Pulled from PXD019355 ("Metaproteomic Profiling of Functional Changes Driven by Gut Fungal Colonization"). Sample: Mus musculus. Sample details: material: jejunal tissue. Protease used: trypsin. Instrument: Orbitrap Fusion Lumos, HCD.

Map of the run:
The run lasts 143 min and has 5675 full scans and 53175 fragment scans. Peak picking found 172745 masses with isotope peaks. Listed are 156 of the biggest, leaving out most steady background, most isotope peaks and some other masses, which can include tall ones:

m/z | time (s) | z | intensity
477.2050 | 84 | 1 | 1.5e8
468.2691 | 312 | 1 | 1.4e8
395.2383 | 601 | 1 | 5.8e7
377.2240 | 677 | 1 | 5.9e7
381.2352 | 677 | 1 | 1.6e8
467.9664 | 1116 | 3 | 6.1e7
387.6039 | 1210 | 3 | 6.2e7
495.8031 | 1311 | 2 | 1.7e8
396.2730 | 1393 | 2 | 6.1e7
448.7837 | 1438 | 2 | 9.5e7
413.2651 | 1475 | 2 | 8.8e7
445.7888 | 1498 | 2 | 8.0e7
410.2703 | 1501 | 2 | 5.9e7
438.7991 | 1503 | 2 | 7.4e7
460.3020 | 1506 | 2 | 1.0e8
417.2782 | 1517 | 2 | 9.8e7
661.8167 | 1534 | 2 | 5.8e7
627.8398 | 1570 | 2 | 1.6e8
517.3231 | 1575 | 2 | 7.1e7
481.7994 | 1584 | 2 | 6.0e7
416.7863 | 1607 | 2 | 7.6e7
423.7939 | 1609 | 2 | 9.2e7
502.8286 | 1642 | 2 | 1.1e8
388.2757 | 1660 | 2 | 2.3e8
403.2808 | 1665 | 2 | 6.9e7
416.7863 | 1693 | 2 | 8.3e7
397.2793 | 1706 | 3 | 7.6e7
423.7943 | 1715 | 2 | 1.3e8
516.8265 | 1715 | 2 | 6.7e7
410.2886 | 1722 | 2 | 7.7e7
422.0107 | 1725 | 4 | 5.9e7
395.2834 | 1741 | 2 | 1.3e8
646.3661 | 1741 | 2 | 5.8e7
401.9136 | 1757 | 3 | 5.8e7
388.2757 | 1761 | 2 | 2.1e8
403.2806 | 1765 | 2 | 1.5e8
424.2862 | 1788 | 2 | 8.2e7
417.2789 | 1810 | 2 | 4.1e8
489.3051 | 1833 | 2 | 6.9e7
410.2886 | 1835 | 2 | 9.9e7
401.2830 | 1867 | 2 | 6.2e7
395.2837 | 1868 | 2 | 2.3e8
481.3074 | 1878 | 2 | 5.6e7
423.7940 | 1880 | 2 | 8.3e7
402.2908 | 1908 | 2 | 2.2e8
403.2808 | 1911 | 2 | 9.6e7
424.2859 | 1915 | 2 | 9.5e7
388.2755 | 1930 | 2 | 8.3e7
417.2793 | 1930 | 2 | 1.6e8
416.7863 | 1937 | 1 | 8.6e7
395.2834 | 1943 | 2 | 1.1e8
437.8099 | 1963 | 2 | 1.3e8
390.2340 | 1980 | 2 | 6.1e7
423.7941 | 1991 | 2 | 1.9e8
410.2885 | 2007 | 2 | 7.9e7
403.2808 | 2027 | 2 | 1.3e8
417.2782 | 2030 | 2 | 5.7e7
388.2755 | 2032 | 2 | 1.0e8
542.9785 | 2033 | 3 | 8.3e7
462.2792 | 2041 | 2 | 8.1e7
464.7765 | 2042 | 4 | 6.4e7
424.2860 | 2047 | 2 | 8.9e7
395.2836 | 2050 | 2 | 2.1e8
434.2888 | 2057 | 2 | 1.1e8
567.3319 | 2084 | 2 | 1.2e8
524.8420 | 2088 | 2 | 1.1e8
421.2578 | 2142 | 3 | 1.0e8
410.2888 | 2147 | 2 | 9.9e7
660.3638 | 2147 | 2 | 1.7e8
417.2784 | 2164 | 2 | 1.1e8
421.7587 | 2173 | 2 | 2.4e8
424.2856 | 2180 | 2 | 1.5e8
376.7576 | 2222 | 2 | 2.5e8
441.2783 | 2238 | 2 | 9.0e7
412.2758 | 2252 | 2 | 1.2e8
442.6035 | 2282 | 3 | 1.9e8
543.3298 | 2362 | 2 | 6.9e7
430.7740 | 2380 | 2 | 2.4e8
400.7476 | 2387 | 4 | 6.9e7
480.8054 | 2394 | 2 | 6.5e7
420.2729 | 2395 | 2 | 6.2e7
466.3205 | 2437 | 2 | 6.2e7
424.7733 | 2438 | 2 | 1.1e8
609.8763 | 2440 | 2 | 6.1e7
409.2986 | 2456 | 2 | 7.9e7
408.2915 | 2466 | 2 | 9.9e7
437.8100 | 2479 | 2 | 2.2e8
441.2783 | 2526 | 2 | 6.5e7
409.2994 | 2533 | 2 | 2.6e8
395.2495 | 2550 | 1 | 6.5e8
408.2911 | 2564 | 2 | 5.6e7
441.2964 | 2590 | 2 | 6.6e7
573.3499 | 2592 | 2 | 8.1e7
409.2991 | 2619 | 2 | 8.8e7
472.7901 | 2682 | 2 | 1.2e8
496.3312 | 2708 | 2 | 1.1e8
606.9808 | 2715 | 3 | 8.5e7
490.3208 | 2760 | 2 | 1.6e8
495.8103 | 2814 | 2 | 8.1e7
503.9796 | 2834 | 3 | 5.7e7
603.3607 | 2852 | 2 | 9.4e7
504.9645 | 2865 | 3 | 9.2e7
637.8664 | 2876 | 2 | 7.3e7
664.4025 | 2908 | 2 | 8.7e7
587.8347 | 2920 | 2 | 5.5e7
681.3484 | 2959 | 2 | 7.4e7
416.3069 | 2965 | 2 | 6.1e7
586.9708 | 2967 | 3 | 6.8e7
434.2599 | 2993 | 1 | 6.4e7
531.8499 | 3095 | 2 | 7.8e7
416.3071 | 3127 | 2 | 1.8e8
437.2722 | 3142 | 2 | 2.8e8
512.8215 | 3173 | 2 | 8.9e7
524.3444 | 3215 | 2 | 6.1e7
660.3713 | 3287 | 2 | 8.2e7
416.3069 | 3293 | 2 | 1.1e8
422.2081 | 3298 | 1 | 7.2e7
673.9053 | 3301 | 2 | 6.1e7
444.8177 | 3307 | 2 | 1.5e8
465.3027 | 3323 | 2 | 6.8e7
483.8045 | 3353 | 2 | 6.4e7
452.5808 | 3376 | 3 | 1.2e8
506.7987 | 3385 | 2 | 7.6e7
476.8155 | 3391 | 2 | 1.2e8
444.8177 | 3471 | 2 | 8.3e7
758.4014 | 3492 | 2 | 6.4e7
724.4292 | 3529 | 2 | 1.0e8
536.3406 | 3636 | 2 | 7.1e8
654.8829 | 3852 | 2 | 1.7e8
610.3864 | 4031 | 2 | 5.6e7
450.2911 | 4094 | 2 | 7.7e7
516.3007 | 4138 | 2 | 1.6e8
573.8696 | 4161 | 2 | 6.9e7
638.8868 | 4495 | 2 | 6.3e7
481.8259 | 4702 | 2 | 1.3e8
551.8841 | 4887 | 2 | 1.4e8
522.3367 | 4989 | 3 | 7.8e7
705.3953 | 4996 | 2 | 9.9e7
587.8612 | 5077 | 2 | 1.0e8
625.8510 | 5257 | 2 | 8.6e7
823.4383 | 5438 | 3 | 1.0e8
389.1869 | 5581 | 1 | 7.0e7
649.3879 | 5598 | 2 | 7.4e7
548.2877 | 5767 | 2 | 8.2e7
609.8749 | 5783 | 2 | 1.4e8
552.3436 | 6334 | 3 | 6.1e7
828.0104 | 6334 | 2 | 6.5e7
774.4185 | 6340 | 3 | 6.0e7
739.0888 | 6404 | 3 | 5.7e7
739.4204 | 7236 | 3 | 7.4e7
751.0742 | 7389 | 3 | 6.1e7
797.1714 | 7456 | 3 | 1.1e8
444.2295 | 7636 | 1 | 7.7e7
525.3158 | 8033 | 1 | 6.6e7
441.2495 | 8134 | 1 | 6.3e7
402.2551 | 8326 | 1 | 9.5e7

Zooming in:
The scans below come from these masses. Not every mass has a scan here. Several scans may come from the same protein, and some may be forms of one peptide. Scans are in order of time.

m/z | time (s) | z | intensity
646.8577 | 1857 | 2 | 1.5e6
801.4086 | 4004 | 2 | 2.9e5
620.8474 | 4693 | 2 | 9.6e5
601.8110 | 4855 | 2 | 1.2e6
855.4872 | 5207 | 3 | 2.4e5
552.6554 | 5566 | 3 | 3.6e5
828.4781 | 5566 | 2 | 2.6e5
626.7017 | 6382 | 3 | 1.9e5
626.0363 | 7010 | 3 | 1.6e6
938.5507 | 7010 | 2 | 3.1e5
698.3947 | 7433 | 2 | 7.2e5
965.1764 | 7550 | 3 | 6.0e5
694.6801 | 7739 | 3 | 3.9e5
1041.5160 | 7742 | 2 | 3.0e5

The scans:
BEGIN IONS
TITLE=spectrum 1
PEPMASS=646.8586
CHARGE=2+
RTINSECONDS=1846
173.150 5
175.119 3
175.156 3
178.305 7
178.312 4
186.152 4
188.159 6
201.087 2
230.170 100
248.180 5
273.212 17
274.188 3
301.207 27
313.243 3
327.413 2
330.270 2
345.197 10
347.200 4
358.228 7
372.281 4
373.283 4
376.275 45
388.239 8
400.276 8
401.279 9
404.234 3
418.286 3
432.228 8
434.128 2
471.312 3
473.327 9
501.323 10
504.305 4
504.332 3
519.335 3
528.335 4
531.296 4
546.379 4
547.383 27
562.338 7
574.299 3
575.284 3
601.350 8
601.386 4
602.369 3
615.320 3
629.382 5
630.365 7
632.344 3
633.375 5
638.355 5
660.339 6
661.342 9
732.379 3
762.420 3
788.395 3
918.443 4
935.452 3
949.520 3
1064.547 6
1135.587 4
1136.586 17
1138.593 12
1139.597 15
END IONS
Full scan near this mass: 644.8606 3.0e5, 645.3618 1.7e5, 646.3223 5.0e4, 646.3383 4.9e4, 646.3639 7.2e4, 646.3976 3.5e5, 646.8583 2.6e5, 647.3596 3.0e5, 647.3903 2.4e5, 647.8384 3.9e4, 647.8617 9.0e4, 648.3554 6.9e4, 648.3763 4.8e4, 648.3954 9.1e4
Fragment matches: 376.275: y1 +K(tmt); 562.338: y3 +GE; 633.375: y4 +A; 762.420: y5 +E; 345.197: b1 +(tmt)-D; 432.228: b2 +S; 531.296: b3 +V; 660.339: b4 +E; 788.395: b6 +AG; 404.234: a2; 632.344: a4; 230.170: tag ion
Best match: (tmt)-DSVEAGEK(tmt)
Estimated confidence: 99%
Protein: Peroxisomal multifunctional enzyme type 2 (Hsd17b4, P51660)

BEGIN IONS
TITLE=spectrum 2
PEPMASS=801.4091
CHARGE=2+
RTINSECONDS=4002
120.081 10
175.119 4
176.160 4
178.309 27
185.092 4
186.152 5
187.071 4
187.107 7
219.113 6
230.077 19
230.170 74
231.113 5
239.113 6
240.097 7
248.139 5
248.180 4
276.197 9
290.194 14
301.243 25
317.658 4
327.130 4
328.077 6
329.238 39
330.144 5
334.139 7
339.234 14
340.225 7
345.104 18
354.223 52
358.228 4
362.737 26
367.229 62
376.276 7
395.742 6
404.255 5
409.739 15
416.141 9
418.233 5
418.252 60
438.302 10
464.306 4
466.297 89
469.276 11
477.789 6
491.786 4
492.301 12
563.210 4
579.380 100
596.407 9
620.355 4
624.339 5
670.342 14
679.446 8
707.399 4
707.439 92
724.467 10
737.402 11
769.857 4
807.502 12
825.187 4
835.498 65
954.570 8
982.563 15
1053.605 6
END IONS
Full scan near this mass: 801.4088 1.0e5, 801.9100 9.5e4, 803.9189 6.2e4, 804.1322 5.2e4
Fragment matches: 367.229: b1 +(tmt)-H; 466.297: b2 +V; 579.380: b3 +L; 707.439: b4 +Q; 835.498: b5 +Q; 982.563: b6 +F; 491.786: b6 2+; 1053.605: b7 +A; 187.107: y2-H2O; 339.234: a1; 438.302: a2; 679.446: a4; 807.502: a5; 954.570: a6; 187.071: int AD; 219.113: int FA; 230.077: int DN; 334.139: int FAD; 345.104: int DND; 416.141: int ADND; 469.276: int VLQQ; 120.081: imm. F; 230.170: tag ion
Best match: (tmt)-HVLQQFADNDVS
Estimated confidence: 99%
Protein: Peroxisomal multifunctional enzyme type 2 (Hsd17b4, P51660)

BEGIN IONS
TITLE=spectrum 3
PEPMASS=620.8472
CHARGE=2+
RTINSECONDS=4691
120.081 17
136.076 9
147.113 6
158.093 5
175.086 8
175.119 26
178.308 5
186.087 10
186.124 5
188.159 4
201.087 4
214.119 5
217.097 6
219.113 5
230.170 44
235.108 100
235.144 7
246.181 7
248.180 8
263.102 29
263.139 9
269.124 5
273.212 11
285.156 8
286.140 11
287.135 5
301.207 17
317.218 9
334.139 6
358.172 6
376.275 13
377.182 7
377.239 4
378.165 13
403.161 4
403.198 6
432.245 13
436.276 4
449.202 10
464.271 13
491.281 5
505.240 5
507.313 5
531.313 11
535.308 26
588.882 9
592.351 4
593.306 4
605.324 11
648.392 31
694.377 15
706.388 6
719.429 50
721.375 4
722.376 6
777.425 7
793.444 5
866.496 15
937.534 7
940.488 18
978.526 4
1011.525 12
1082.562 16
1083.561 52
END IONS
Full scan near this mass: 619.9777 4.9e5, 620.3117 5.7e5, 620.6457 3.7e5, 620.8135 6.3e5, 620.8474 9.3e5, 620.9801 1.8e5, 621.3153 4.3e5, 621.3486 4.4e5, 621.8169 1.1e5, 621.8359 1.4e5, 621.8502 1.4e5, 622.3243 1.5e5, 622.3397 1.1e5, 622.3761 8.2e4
Fragment matches: 175.119: y1 +R; 593.306: y5; 706.388: y6 +L; 777.425: y7 +A; 940.488: y8 +Y; 301.207: b1 +(tmt)-A; 464.271: b2 +Y; 535.308: b3 +A; 648.392: b4 +L; 719.429: b5 +A; 866.496: b6 +F; 937.534: b7 +A; 158.093: y1-NH3; 287.135: y2-NH3; 358.172: y3-NH3; 505.240: y4-NH3; 273.212: a1; 436.276: a2; 507.313: a3; 120.081: imm. F; 136.076: imm. Y; 230.170: tag ion
Best match: (tmt)-AYALAFAER
Estimated confidence: 99%
Protein: Peroxisomal multifunctional enzyme type 2 (Hsd17b4, P51660)

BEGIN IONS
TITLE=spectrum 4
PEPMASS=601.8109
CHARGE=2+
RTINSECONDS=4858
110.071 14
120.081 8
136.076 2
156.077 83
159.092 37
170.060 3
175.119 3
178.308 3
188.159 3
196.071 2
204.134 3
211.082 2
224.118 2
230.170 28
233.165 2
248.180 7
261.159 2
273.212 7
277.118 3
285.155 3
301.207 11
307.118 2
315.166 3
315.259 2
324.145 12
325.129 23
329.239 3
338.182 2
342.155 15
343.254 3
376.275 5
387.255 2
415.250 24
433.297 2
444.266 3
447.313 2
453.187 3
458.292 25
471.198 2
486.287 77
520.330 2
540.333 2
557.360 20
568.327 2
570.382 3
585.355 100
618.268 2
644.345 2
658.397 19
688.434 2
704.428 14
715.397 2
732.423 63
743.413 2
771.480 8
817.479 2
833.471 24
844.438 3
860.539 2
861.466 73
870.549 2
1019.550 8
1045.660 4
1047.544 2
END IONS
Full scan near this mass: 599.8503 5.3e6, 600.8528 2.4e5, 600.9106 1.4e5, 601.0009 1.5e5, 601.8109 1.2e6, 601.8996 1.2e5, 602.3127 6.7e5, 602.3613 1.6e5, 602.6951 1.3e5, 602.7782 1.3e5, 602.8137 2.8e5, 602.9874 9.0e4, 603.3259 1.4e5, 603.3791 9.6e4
Fragment matches: 156.077: y1 +H; 342.155: y2 +W; 471.198: y3 +E; 618.268: y4 +F; 301.207: b1 +(tmt)-A; 415.250: b2 +N; 486.287: b3 +A; 585.355: b4 +V; 732.423: b5 +F; 861.466: b6 +E; 1047.544: b7 +W; 324.145: y2-H2O; 453.187: y3-H2O; 568.327: b4-NH3; 715.397: b5-NH3; 844.438: b6-NH3; 273.212: a1; 387.255: a2; 458.292: a3; 557.360: a4; 704.428: a5; 833.471: a6; 1019.550: a7; 277.118: int FE; 285.155: int NAV; 110.071: imm. H; 120.081: imm. F; 159.092: imm. W; 230.170: tag ion
Best match: (tmt)-ANAVFEWH
Estimated confidence: 99%
Protein: Peroxisomal multifunctional enzyme type 2 (Hsd17b4, P51660)

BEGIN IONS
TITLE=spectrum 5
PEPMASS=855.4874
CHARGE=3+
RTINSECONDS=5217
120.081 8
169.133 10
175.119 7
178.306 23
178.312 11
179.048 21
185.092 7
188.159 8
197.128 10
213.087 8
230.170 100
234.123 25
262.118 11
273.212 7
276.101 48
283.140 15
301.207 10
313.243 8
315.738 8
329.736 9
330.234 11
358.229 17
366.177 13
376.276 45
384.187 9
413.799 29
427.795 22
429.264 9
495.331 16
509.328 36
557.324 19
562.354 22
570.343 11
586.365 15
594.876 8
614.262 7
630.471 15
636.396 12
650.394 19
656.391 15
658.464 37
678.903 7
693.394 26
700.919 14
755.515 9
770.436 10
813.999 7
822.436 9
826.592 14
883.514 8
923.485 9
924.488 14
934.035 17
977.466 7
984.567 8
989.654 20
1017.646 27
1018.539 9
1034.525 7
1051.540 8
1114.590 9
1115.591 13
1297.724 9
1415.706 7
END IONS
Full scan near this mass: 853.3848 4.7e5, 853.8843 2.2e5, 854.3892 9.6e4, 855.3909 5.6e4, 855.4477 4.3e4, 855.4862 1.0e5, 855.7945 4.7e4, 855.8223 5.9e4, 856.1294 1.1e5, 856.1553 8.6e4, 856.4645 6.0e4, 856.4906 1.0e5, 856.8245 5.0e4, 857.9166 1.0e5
Fragment matches: 376.276: y1 +K(tmt); 562.354: y2 +W; 693.394: y3 +M; 822.436: y4 +E; 923.485: y5 +T; 1051.540: y6 +Q; 301.207: b1 +(tmt)-A; 658.464: b2 +K(tmt); 329.736: b2 2+; 755.515: b3 +P; 427.795: b4 2+ +V; 1017.646: b5 +Y; 509.328: b5 2+; 586.365: b7 2+ +PG; 650.394: b8 2+ +Q; 700.919: b9 2+ +T; 1034.525: y6-NH3; 273.212: a1; 630.471: a2; 989.654: a5; 283.140: int PGQ; 384.187: int PGQT; 230.170: tag ion
Best match: (tmt)-AK(tmt)PVYPGQTLQTEMWK(tmt)
Estimated confidence: 99%
Protein: Peroxisomal multifunctional enzyme type 2 (Hsd17b4, P51660)

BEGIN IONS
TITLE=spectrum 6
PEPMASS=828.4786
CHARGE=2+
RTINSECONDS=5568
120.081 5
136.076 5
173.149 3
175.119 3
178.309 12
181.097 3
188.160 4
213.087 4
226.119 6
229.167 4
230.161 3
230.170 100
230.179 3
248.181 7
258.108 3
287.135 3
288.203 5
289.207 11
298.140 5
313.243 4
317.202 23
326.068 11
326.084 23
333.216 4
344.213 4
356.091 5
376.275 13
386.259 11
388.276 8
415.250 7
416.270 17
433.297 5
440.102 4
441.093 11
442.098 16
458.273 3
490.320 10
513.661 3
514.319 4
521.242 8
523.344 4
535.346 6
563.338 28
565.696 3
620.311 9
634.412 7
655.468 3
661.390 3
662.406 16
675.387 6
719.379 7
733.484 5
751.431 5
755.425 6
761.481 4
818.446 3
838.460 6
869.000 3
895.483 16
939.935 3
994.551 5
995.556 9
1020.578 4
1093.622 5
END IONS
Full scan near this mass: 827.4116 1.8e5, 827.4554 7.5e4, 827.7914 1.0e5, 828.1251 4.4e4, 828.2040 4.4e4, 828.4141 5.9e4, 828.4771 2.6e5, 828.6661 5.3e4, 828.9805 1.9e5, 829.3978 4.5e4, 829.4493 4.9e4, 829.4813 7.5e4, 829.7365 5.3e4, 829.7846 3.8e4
Fragment matches: 376.275: y1 +K(tmt); 433.297: y2 +G; 490.320: y3 +G; 751.431: y6 +GGF; 838.460: y7 +S; 895.483: y8 +G; 994.551: y9 +V; 1093.622: y10 +V; 317.202: b1 +(tmt)-S; 416.270: b2 +V; 563.338: b3 +F; 662.406: b4 +V; 761.481: b5 +V; 289.207: a1; 388.276: a2; 535.346: a3; 634.412: a4; 733.484: a5; 120.081: imm. F; 230.170: tag ion
Best match: (tmt)-SVFVVGSGGFGGK(tmt)
Estimated confidence: 99%
Protein: Peroxisomal multifunctional enzyme type 2 (Hsd17b4, P51660)

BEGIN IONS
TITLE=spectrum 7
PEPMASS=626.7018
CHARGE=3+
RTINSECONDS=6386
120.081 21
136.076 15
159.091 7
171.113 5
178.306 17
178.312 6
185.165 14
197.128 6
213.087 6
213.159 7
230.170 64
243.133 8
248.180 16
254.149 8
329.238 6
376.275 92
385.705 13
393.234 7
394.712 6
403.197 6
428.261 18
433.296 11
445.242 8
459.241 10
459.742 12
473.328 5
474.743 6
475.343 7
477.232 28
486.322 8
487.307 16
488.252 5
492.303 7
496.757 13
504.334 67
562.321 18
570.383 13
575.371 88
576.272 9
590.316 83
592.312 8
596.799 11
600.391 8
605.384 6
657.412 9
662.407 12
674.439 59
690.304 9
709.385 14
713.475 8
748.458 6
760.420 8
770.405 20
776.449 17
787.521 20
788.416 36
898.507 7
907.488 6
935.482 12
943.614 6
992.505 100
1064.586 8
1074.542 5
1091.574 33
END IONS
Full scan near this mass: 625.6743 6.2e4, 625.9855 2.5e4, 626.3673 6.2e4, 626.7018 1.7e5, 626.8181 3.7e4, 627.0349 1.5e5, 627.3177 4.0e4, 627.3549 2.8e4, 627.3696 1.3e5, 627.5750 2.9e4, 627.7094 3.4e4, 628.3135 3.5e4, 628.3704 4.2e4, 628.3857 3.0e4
Fragment matches: 376.275: y1 +K(tmt); 504.334: y2 +Q; 575.371: y3 +A; 674.439: y4 +V; 787.521: y5 +I; 943.614: y7 +GV; 477.232: b2 +(tmt)-SC(cam); 590.316: b3 +L; 788.416: b5 +PT; 935.482: b6 +F; 992.505: b7 +G; 1091.574: b8 +V; 486.322: y2-H2O; 487.307: y2-NH3; 657.412: y4-NH3; 770.405: b5-H2O; 562.321: a3; 760.420: a5; 907.488: a6; 171.113: int VA; 185.165: int VI-CO; 213.159: int VI; 403.197: int PTFG; 120.081: imm. F; 230.170: tag ion
Best match: (tmt)-SC(cam)LPTFGVIVAQK(tmt)
Estimated confidence: 99%
Protein: Peroxisomal multifunctional enzyme type 2 (Hsd17b4, P51660)

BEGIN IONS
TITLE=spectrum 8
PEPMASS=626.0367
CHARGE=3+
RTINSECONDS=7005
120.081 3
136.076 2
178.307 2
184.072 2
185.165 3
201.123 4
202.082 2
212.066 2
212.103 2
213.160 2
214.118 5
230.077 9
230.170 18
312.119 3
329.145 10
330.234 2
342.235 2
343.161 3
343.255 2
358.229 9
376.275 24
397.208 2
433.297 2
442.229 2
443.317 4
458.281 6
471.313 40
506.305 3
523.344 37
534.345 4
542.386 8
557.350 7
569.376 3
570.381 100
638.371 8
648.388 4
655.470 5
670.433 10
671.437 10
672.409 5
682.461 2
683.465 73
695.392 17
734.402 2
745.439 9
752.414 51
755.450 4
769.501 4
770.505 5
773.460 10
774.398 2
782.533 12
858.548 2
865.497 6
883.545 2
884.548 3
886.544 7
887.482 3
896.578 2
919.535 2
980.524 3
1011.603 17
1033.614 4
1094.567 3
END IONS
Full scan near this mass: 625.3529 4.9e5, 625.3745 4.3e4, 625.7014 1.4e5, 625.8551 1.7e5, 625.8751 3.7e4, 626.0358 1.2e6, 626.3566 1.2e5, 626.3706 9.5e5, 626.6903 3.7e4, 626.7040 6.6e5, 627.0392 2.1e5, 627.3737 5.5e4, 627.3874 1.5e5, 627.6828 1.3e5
Fragment matches: 376.275: y1 +K(tmt); 523.344: y2 +F; 638.371: y3 +D; 695.392: y4 +G; 752.414: y5 +G; 865.497: y6 +L; 980.524: y7 +D; 1094.567: y8 +N; 358.229: b2 +(tmt)-GA; 471.313: b3 +L; 570.381: b4 +V; 683.465: b5 +I; 782.533: b6 +V; 896.578: b7 +N; 1011.603: b8 +D; 734.402: y5-H2O; 330.234: a2; 443.317: a3; 542.386: a4; 655.470: a5; 185.165: int LV-CO; 202.082: int ND-CO; 213.160: int LV; 214.118: int VN; 230.077: int ND; 329.145: int VND; 343.161: int NDL; 442.229: int IVND; 120.081: imm. F; 230.170: tag ion
Best match: (tmt)-GALVIVNDLGGDFK(tmt)
Estimated confidence: 99%
Protein: Peroxisomal multifunctional enzyme type 2 (Hsd17b4, P51660)

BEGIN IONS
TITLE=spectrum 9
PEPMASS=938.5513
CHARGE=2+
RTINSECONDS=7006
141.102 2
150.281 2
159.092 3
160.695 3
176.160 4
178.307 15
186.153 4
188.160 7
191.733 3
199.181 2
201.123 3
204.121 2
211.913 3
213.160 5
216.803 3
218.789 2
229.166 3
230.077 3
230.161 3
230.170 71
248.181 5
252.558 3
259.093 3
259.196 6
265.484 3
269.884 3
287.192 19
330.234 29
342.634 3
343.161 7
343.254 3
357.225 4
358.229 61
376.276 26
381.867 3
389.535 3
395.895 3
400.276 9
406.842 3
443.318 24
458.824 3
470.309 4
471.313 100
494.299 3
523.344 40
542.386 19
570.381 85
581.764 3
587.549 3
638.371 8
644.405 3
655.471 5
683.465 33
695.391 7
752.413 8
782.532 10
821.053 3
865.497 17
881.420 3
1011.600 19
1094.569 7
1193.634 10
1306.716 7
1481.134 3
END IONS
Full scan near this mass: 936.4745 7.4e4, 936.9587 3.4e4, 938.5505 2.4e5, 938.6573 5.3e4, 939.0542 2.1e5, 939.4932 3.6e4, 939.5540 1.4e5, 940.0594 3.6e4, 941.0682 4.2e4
The same neutral mass as scan 8, at another charge and at about the same time. Shared peaks include scan 8's b8, y1, y2, y3, y4, y5, y6 and y8.
Fragment matches: 376.276: y1 +K(tmt); 523.344: y2 +F; 638.371: y3 +D; 695.391: y4 +G; 752.413: y5 +G; 865.497: y6 +L; 1094.569: y8 +ND; 1193.634: y9 +V; 1306.716: y10 +I; 287.192: b1 +(tmt)-G; 358.229: b2 +A; 471.313: b3 +L; 570.381: b4 +V; 683.465: b5 +I; 782.532: b6 +V; 1011.600: b8 +ND; 259.196: a1; 330.234: a2; 443.318: a3; 542.386: a4; 655.471: a5; 213.160: int LV; 230.077: int ND; 343.161: int NDL; 230.170: tag ion
Best match: (tmt)-GALVIVNDLGGDFK(tmt)
Estimated confidence: 99%
Protein: Peroxisomal multifunctional enzyme type 2 (Hsd17b4, P51660)

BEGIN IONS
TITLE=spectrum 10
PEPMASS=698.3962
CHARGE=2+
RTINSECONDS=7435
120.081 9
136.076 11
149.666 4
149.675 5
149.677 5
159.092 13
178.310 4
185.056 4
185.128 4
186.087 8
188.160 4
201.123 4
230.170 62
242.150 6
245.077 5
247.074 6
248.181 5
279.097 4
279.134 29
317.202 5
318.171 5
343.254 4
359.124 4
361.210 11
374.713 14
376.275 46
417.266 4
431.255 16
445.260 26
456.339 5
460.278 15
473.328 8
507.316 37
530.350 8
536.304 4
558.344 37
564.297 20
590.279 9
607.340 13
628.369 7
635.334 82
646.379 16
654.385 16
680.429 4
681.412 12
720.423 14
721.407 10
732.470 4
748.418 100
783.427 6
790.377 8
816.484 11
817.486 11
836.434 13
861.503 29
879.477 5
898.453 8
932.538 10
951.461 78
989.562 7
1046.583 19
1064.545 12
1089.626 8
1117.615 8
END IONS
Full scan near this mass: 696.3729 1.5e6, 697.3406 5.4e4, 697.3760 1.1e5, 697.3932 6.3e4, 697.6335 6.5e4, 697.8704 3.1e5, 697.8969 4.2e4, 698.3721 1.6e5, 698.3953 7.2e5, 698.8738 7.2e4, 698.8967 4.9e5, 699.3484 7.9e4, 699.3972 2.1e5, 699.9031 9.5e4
Fragment matches: 564.297: b3 +(tmt)-YGN; 635.334: b4 +A; 748.418: b5 +I; 861.503: b6 +L; 932.538: b7 +A; 989.562: b8 +G; 1046.583: b9 +G; 1117.615: b10 +A; 536.304: a3; 607.340: a4; 720.423: a5; 1089.626: a10; 186.087: int AGG; 242.150: int LAG; 120.081: imm. F; 136.076: imm. Y; 230.170: tag ion
Best match: (tmt)-YGNAILAGGAIF
Estimated confidence: 99%
Protein: Cytochrome c oxidase subunit 7B, mitochondrial (Cox7b, P56393)

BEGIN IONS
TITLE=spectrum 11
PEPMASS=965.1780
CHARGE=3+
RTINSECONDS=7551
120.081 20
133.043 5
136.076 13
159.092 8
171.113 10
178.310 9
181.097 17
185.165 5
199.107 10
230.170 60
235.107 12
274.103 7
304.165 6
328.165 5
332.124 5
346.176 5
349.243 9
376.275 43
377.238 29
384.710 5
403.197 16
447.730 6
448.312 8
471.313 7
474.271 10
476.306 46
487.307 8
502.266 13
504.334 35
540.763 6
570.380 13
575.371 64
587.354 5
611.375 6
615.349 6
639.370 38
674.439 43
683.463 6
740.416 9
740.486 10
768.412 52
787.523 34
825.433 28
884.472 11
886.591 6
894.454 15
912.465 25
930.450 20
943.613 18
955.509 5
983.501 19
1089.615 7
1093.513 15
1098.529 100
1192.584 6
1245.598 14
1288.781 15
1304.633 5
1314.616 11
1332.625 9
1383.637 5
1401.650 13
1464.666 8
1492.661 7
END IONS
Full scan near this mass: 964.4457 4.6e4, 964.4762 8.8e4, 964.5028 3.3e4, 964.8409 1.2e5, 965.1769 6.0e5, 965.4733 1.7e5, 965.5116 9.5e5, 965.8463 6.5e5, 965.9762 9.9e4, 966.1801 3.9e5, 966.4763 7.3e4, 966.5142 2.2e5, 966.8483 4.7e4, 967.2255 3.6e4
Relative to scan 7, this peptide measures about 1015.43 Da heavier. Recurring here: scan 7's y1, y2, y3, y4, y5 and y7. Moved by the same mass: scan 7's b2 to 1492.661 (b11 here).
Fragment matches: 376.275: y1 +K(tmt); 504.334: y2 +Q; 575.371: y3 +A; 674.439: y4 +V; 787.523: y5 +I; 886.591: y6 +V; 943.613: y7 +G; 1288.781: y10 +PTF; 377.238: b1 +(tmt)-F; 476.306: b2 +V; 639.370: b3 +Y; 768.412: b4 +E; 825.433: b5 +G; 912.465: b6 +S; 983.501: b7 +A; 1098.529: b8 +D; 1245.598: b9 +F; 1332.625: b10 +S; 1492.661: b11 +C(cam); 487.307: y2-NH3; 894.454: b6-H2O; 1314.616: b10-H2O; 349.243: a1; 448.312: a2; 611.375: a3; 740.416: a4; 884.472: a6; 955.509: a7; 1304.633: a10; 1464.666: a11; 171.113: int VA; 181.097: int PT-H2O; 199.107: int PT; 235.107: int FS; 274.103: int EGS; 304.165: int FGV; 328.165: int PTF-H2O; 346.176: int PTF; 403.197: int PTFG; 502.266: int PTFGV; 615.349: int PTFGVI; 120.081: imm. F; 133.043: imm. C(cam); 136.076: imm. Y; 230.170: tag ion
Best match: (tmt)-FVYEGSADFSC(cam)LPTFGVIVAQK(tmt)
Estimated confidence: 99%
Protein: Peroxisomal multifunctional enzyme type 2 (Hsd17b4, P51660)

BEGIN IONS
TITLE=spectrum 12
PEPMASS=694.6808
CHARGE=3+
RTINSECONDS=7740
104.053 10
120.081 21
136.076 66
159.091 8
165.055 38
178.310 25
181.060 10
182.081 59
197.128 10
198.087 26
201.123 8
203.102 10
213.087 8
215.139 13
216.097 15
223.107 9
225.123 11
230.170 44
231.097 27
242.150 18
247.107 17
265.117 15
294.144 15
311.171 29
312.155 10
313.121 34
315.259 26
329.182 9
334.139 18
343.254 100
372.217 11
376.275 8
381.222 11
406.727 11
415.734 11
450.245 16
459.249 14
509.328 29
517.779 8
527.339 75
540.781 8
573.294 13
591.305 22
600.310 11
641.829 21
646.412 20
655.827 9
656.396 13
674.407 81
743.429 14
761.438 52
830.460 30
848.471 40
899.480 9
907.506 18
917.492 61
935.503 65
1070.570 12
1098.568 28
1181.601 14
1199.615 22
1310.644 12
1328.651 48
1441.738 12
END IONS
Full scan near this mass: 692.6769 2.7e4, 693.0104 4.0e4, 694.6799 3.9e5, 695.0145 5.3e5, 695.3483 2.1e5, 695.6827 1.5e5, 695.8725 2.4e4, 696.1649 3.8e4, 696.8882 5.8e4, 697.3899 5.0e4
Fragment matches: 182.081: y1 +Y; 313.121: y2 +M; 343.254: b1 +(tmt)-L; 527.339: b3 +PS; 674.407: b4 +F; 761.438: b5 +S; 848.471: b6 +S; 935.503: b7 +S; 1098.568: b8 +Y; 1199.615: b9 +T; 1328.651: b10 +E; 1441.738: b11 +L; 509.328: b3-H2O; 656.396: b4-H2O; 743.429: b5-H2O; 830.460: b6-H2O; 917.492: b7-H2O; 1181.601: b9-H2O; 1310.644: b10-H2O; 315.259: a1; 646.412: a4; 907.506: a7; 1070.570: a8; 198.087: int QS-H2O; 201.123: int SI; 203.102: int TE-CO; 213.087: int TE-H2O; 216.097: int QS; 231.097: int TE; 242.150: int LQ; 247.107: int YT-H2O; 265.117: int YT; 311.171: int LQS-H2O; 329.182: int LQS; 104.053: imm. M; 120.081: imm. F; 136.076: imm. Y; 230.170: tag ion
Best match: (tmt)-LPSFSSSYTELQSIMY
Estimated confidence: 99%
Protein: Peroxisomal multifunctional enzyme type 2 (Hsd17b4, P51660)

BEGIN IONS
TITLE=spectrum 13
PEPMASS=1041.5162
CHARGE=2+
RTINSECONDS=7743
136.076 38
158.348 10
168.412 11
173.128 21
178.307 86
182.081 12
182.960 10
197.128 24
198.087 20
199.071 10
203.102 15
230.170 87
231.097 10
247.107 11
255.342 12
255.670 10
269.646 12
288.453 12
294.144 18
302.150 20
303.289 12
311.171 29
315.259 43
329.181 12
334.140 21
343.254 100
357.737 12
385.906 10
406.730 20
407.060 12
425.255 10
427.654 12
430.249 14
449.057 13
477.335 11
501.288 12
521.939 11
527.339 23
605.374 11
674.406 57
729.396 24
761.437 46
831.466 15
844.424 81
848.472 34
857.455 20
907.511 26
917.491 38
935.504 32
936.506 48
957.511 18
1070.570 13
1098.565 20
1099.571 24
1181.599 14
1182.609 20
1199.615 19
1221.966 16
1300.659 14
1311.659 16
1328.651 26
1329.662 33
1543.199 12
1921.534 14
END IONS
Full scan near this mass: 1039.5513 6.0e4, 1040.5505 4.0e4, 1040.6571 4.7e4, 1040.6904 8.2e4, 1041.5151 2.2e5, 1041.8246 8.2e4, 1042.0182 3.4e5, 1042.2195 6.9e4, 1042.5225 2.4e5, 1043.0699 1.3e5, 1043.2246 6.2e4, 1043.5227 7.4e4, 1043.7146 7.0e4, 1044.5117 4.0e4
The same neutral mass as scan 12, at another charge and at about the same time. Recurring here: that scan's b4, b5, b6, b7, b8, b9, b10 and y1.
Fragment matches: 182.081: y1 +Y; 343.254: b1 +(tmt)-L; 527.339: b3 +PS; 674.406: b4 +F; 761.437: b5 +S; 848.472: b6 +S; 935.504: b7 +S; 1098.565: b8 +Y; 1199.615: b9 +T; 1328.651: b10 +E; 917.491: b7-H2O; 1181.599: b9-H2O; 315.259: a1; 907.511: a7; 1070.570: a8; 1300.659: a10; 311.171: int LQS-H2O; 329.181: int LQS; 136.076: imm. Y; 230.170: tag ion; 1099.571: b8 isotope; 1329.662: b10 isotope
Best match: (tmt)-LPSFSSSYTELQSIMY
Estimated confidence: 99%
Protein: Peroxisomal multifunctional enzyme type 2 (Hsd17b4, P51660)

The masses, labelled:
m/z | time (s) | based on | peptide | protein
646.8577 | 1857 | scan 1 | (tmt)-DSVEAGEK(tmt) | Hsd17b4
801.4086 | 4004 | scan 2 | (tmt)-HVLQQFADNDVS | Hsd17b4
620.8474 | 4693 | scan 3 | (tmt)-AYALAFAER | Hsd17b4
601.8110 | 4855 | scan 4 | (tmt)-ANAVFEWH | Hsd17b4
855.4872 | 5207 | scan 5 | (tmt)-AK(tmt)PVYPGQTLQTEMWK(tmt) | Hsd17b4
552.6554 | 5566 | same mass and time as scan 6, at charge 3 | (tmt)-SVFVVGSGGFGGK(tmt) | Hsd17b4
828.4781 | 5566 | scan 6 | (tmt)-SVFVVGSGGFGGK(tmt) | Hsd17b4
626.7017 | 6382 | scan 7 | (tmt)-SC(cam)LPTFGVIVAQK(tmt) | Hsd17b4
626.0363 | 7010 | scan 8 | (tmt)-GALVIVNDLGGDFK(tmt) | Hsd17b4
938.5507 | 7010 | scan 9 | (tmt)-GALVIVNDLGGDFK(tmt) | Hsd17b4
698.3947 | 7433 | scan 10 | (tmt)-YGNAILAGGAIF | Cox7b
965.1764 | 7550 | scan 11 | (tmt)-FVYEGSADFSC(cam)LPTFGVIVAQK(tmt) | Hsd17b4
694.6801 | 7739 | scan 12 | (tmt)-LPSFSSSYTELQSIMY | Hsd17b4
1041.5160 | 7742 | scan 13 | (tmt)-LPSFSSSYTELQSIMY | Hsd17b4

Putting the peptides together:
- Scans 1, 2, 3, 4, 5, 6, 7, 8, 9, 11, 12 and 13: 10 peptides of Peroxisomal multifunctional enzyme type 2 (Hsd17b4, P51660). These scans cover residues 24-46, 74-81, 331-346, 362-383, 459-471, 542-553, 563-578 and 645-652 of its 735 residues.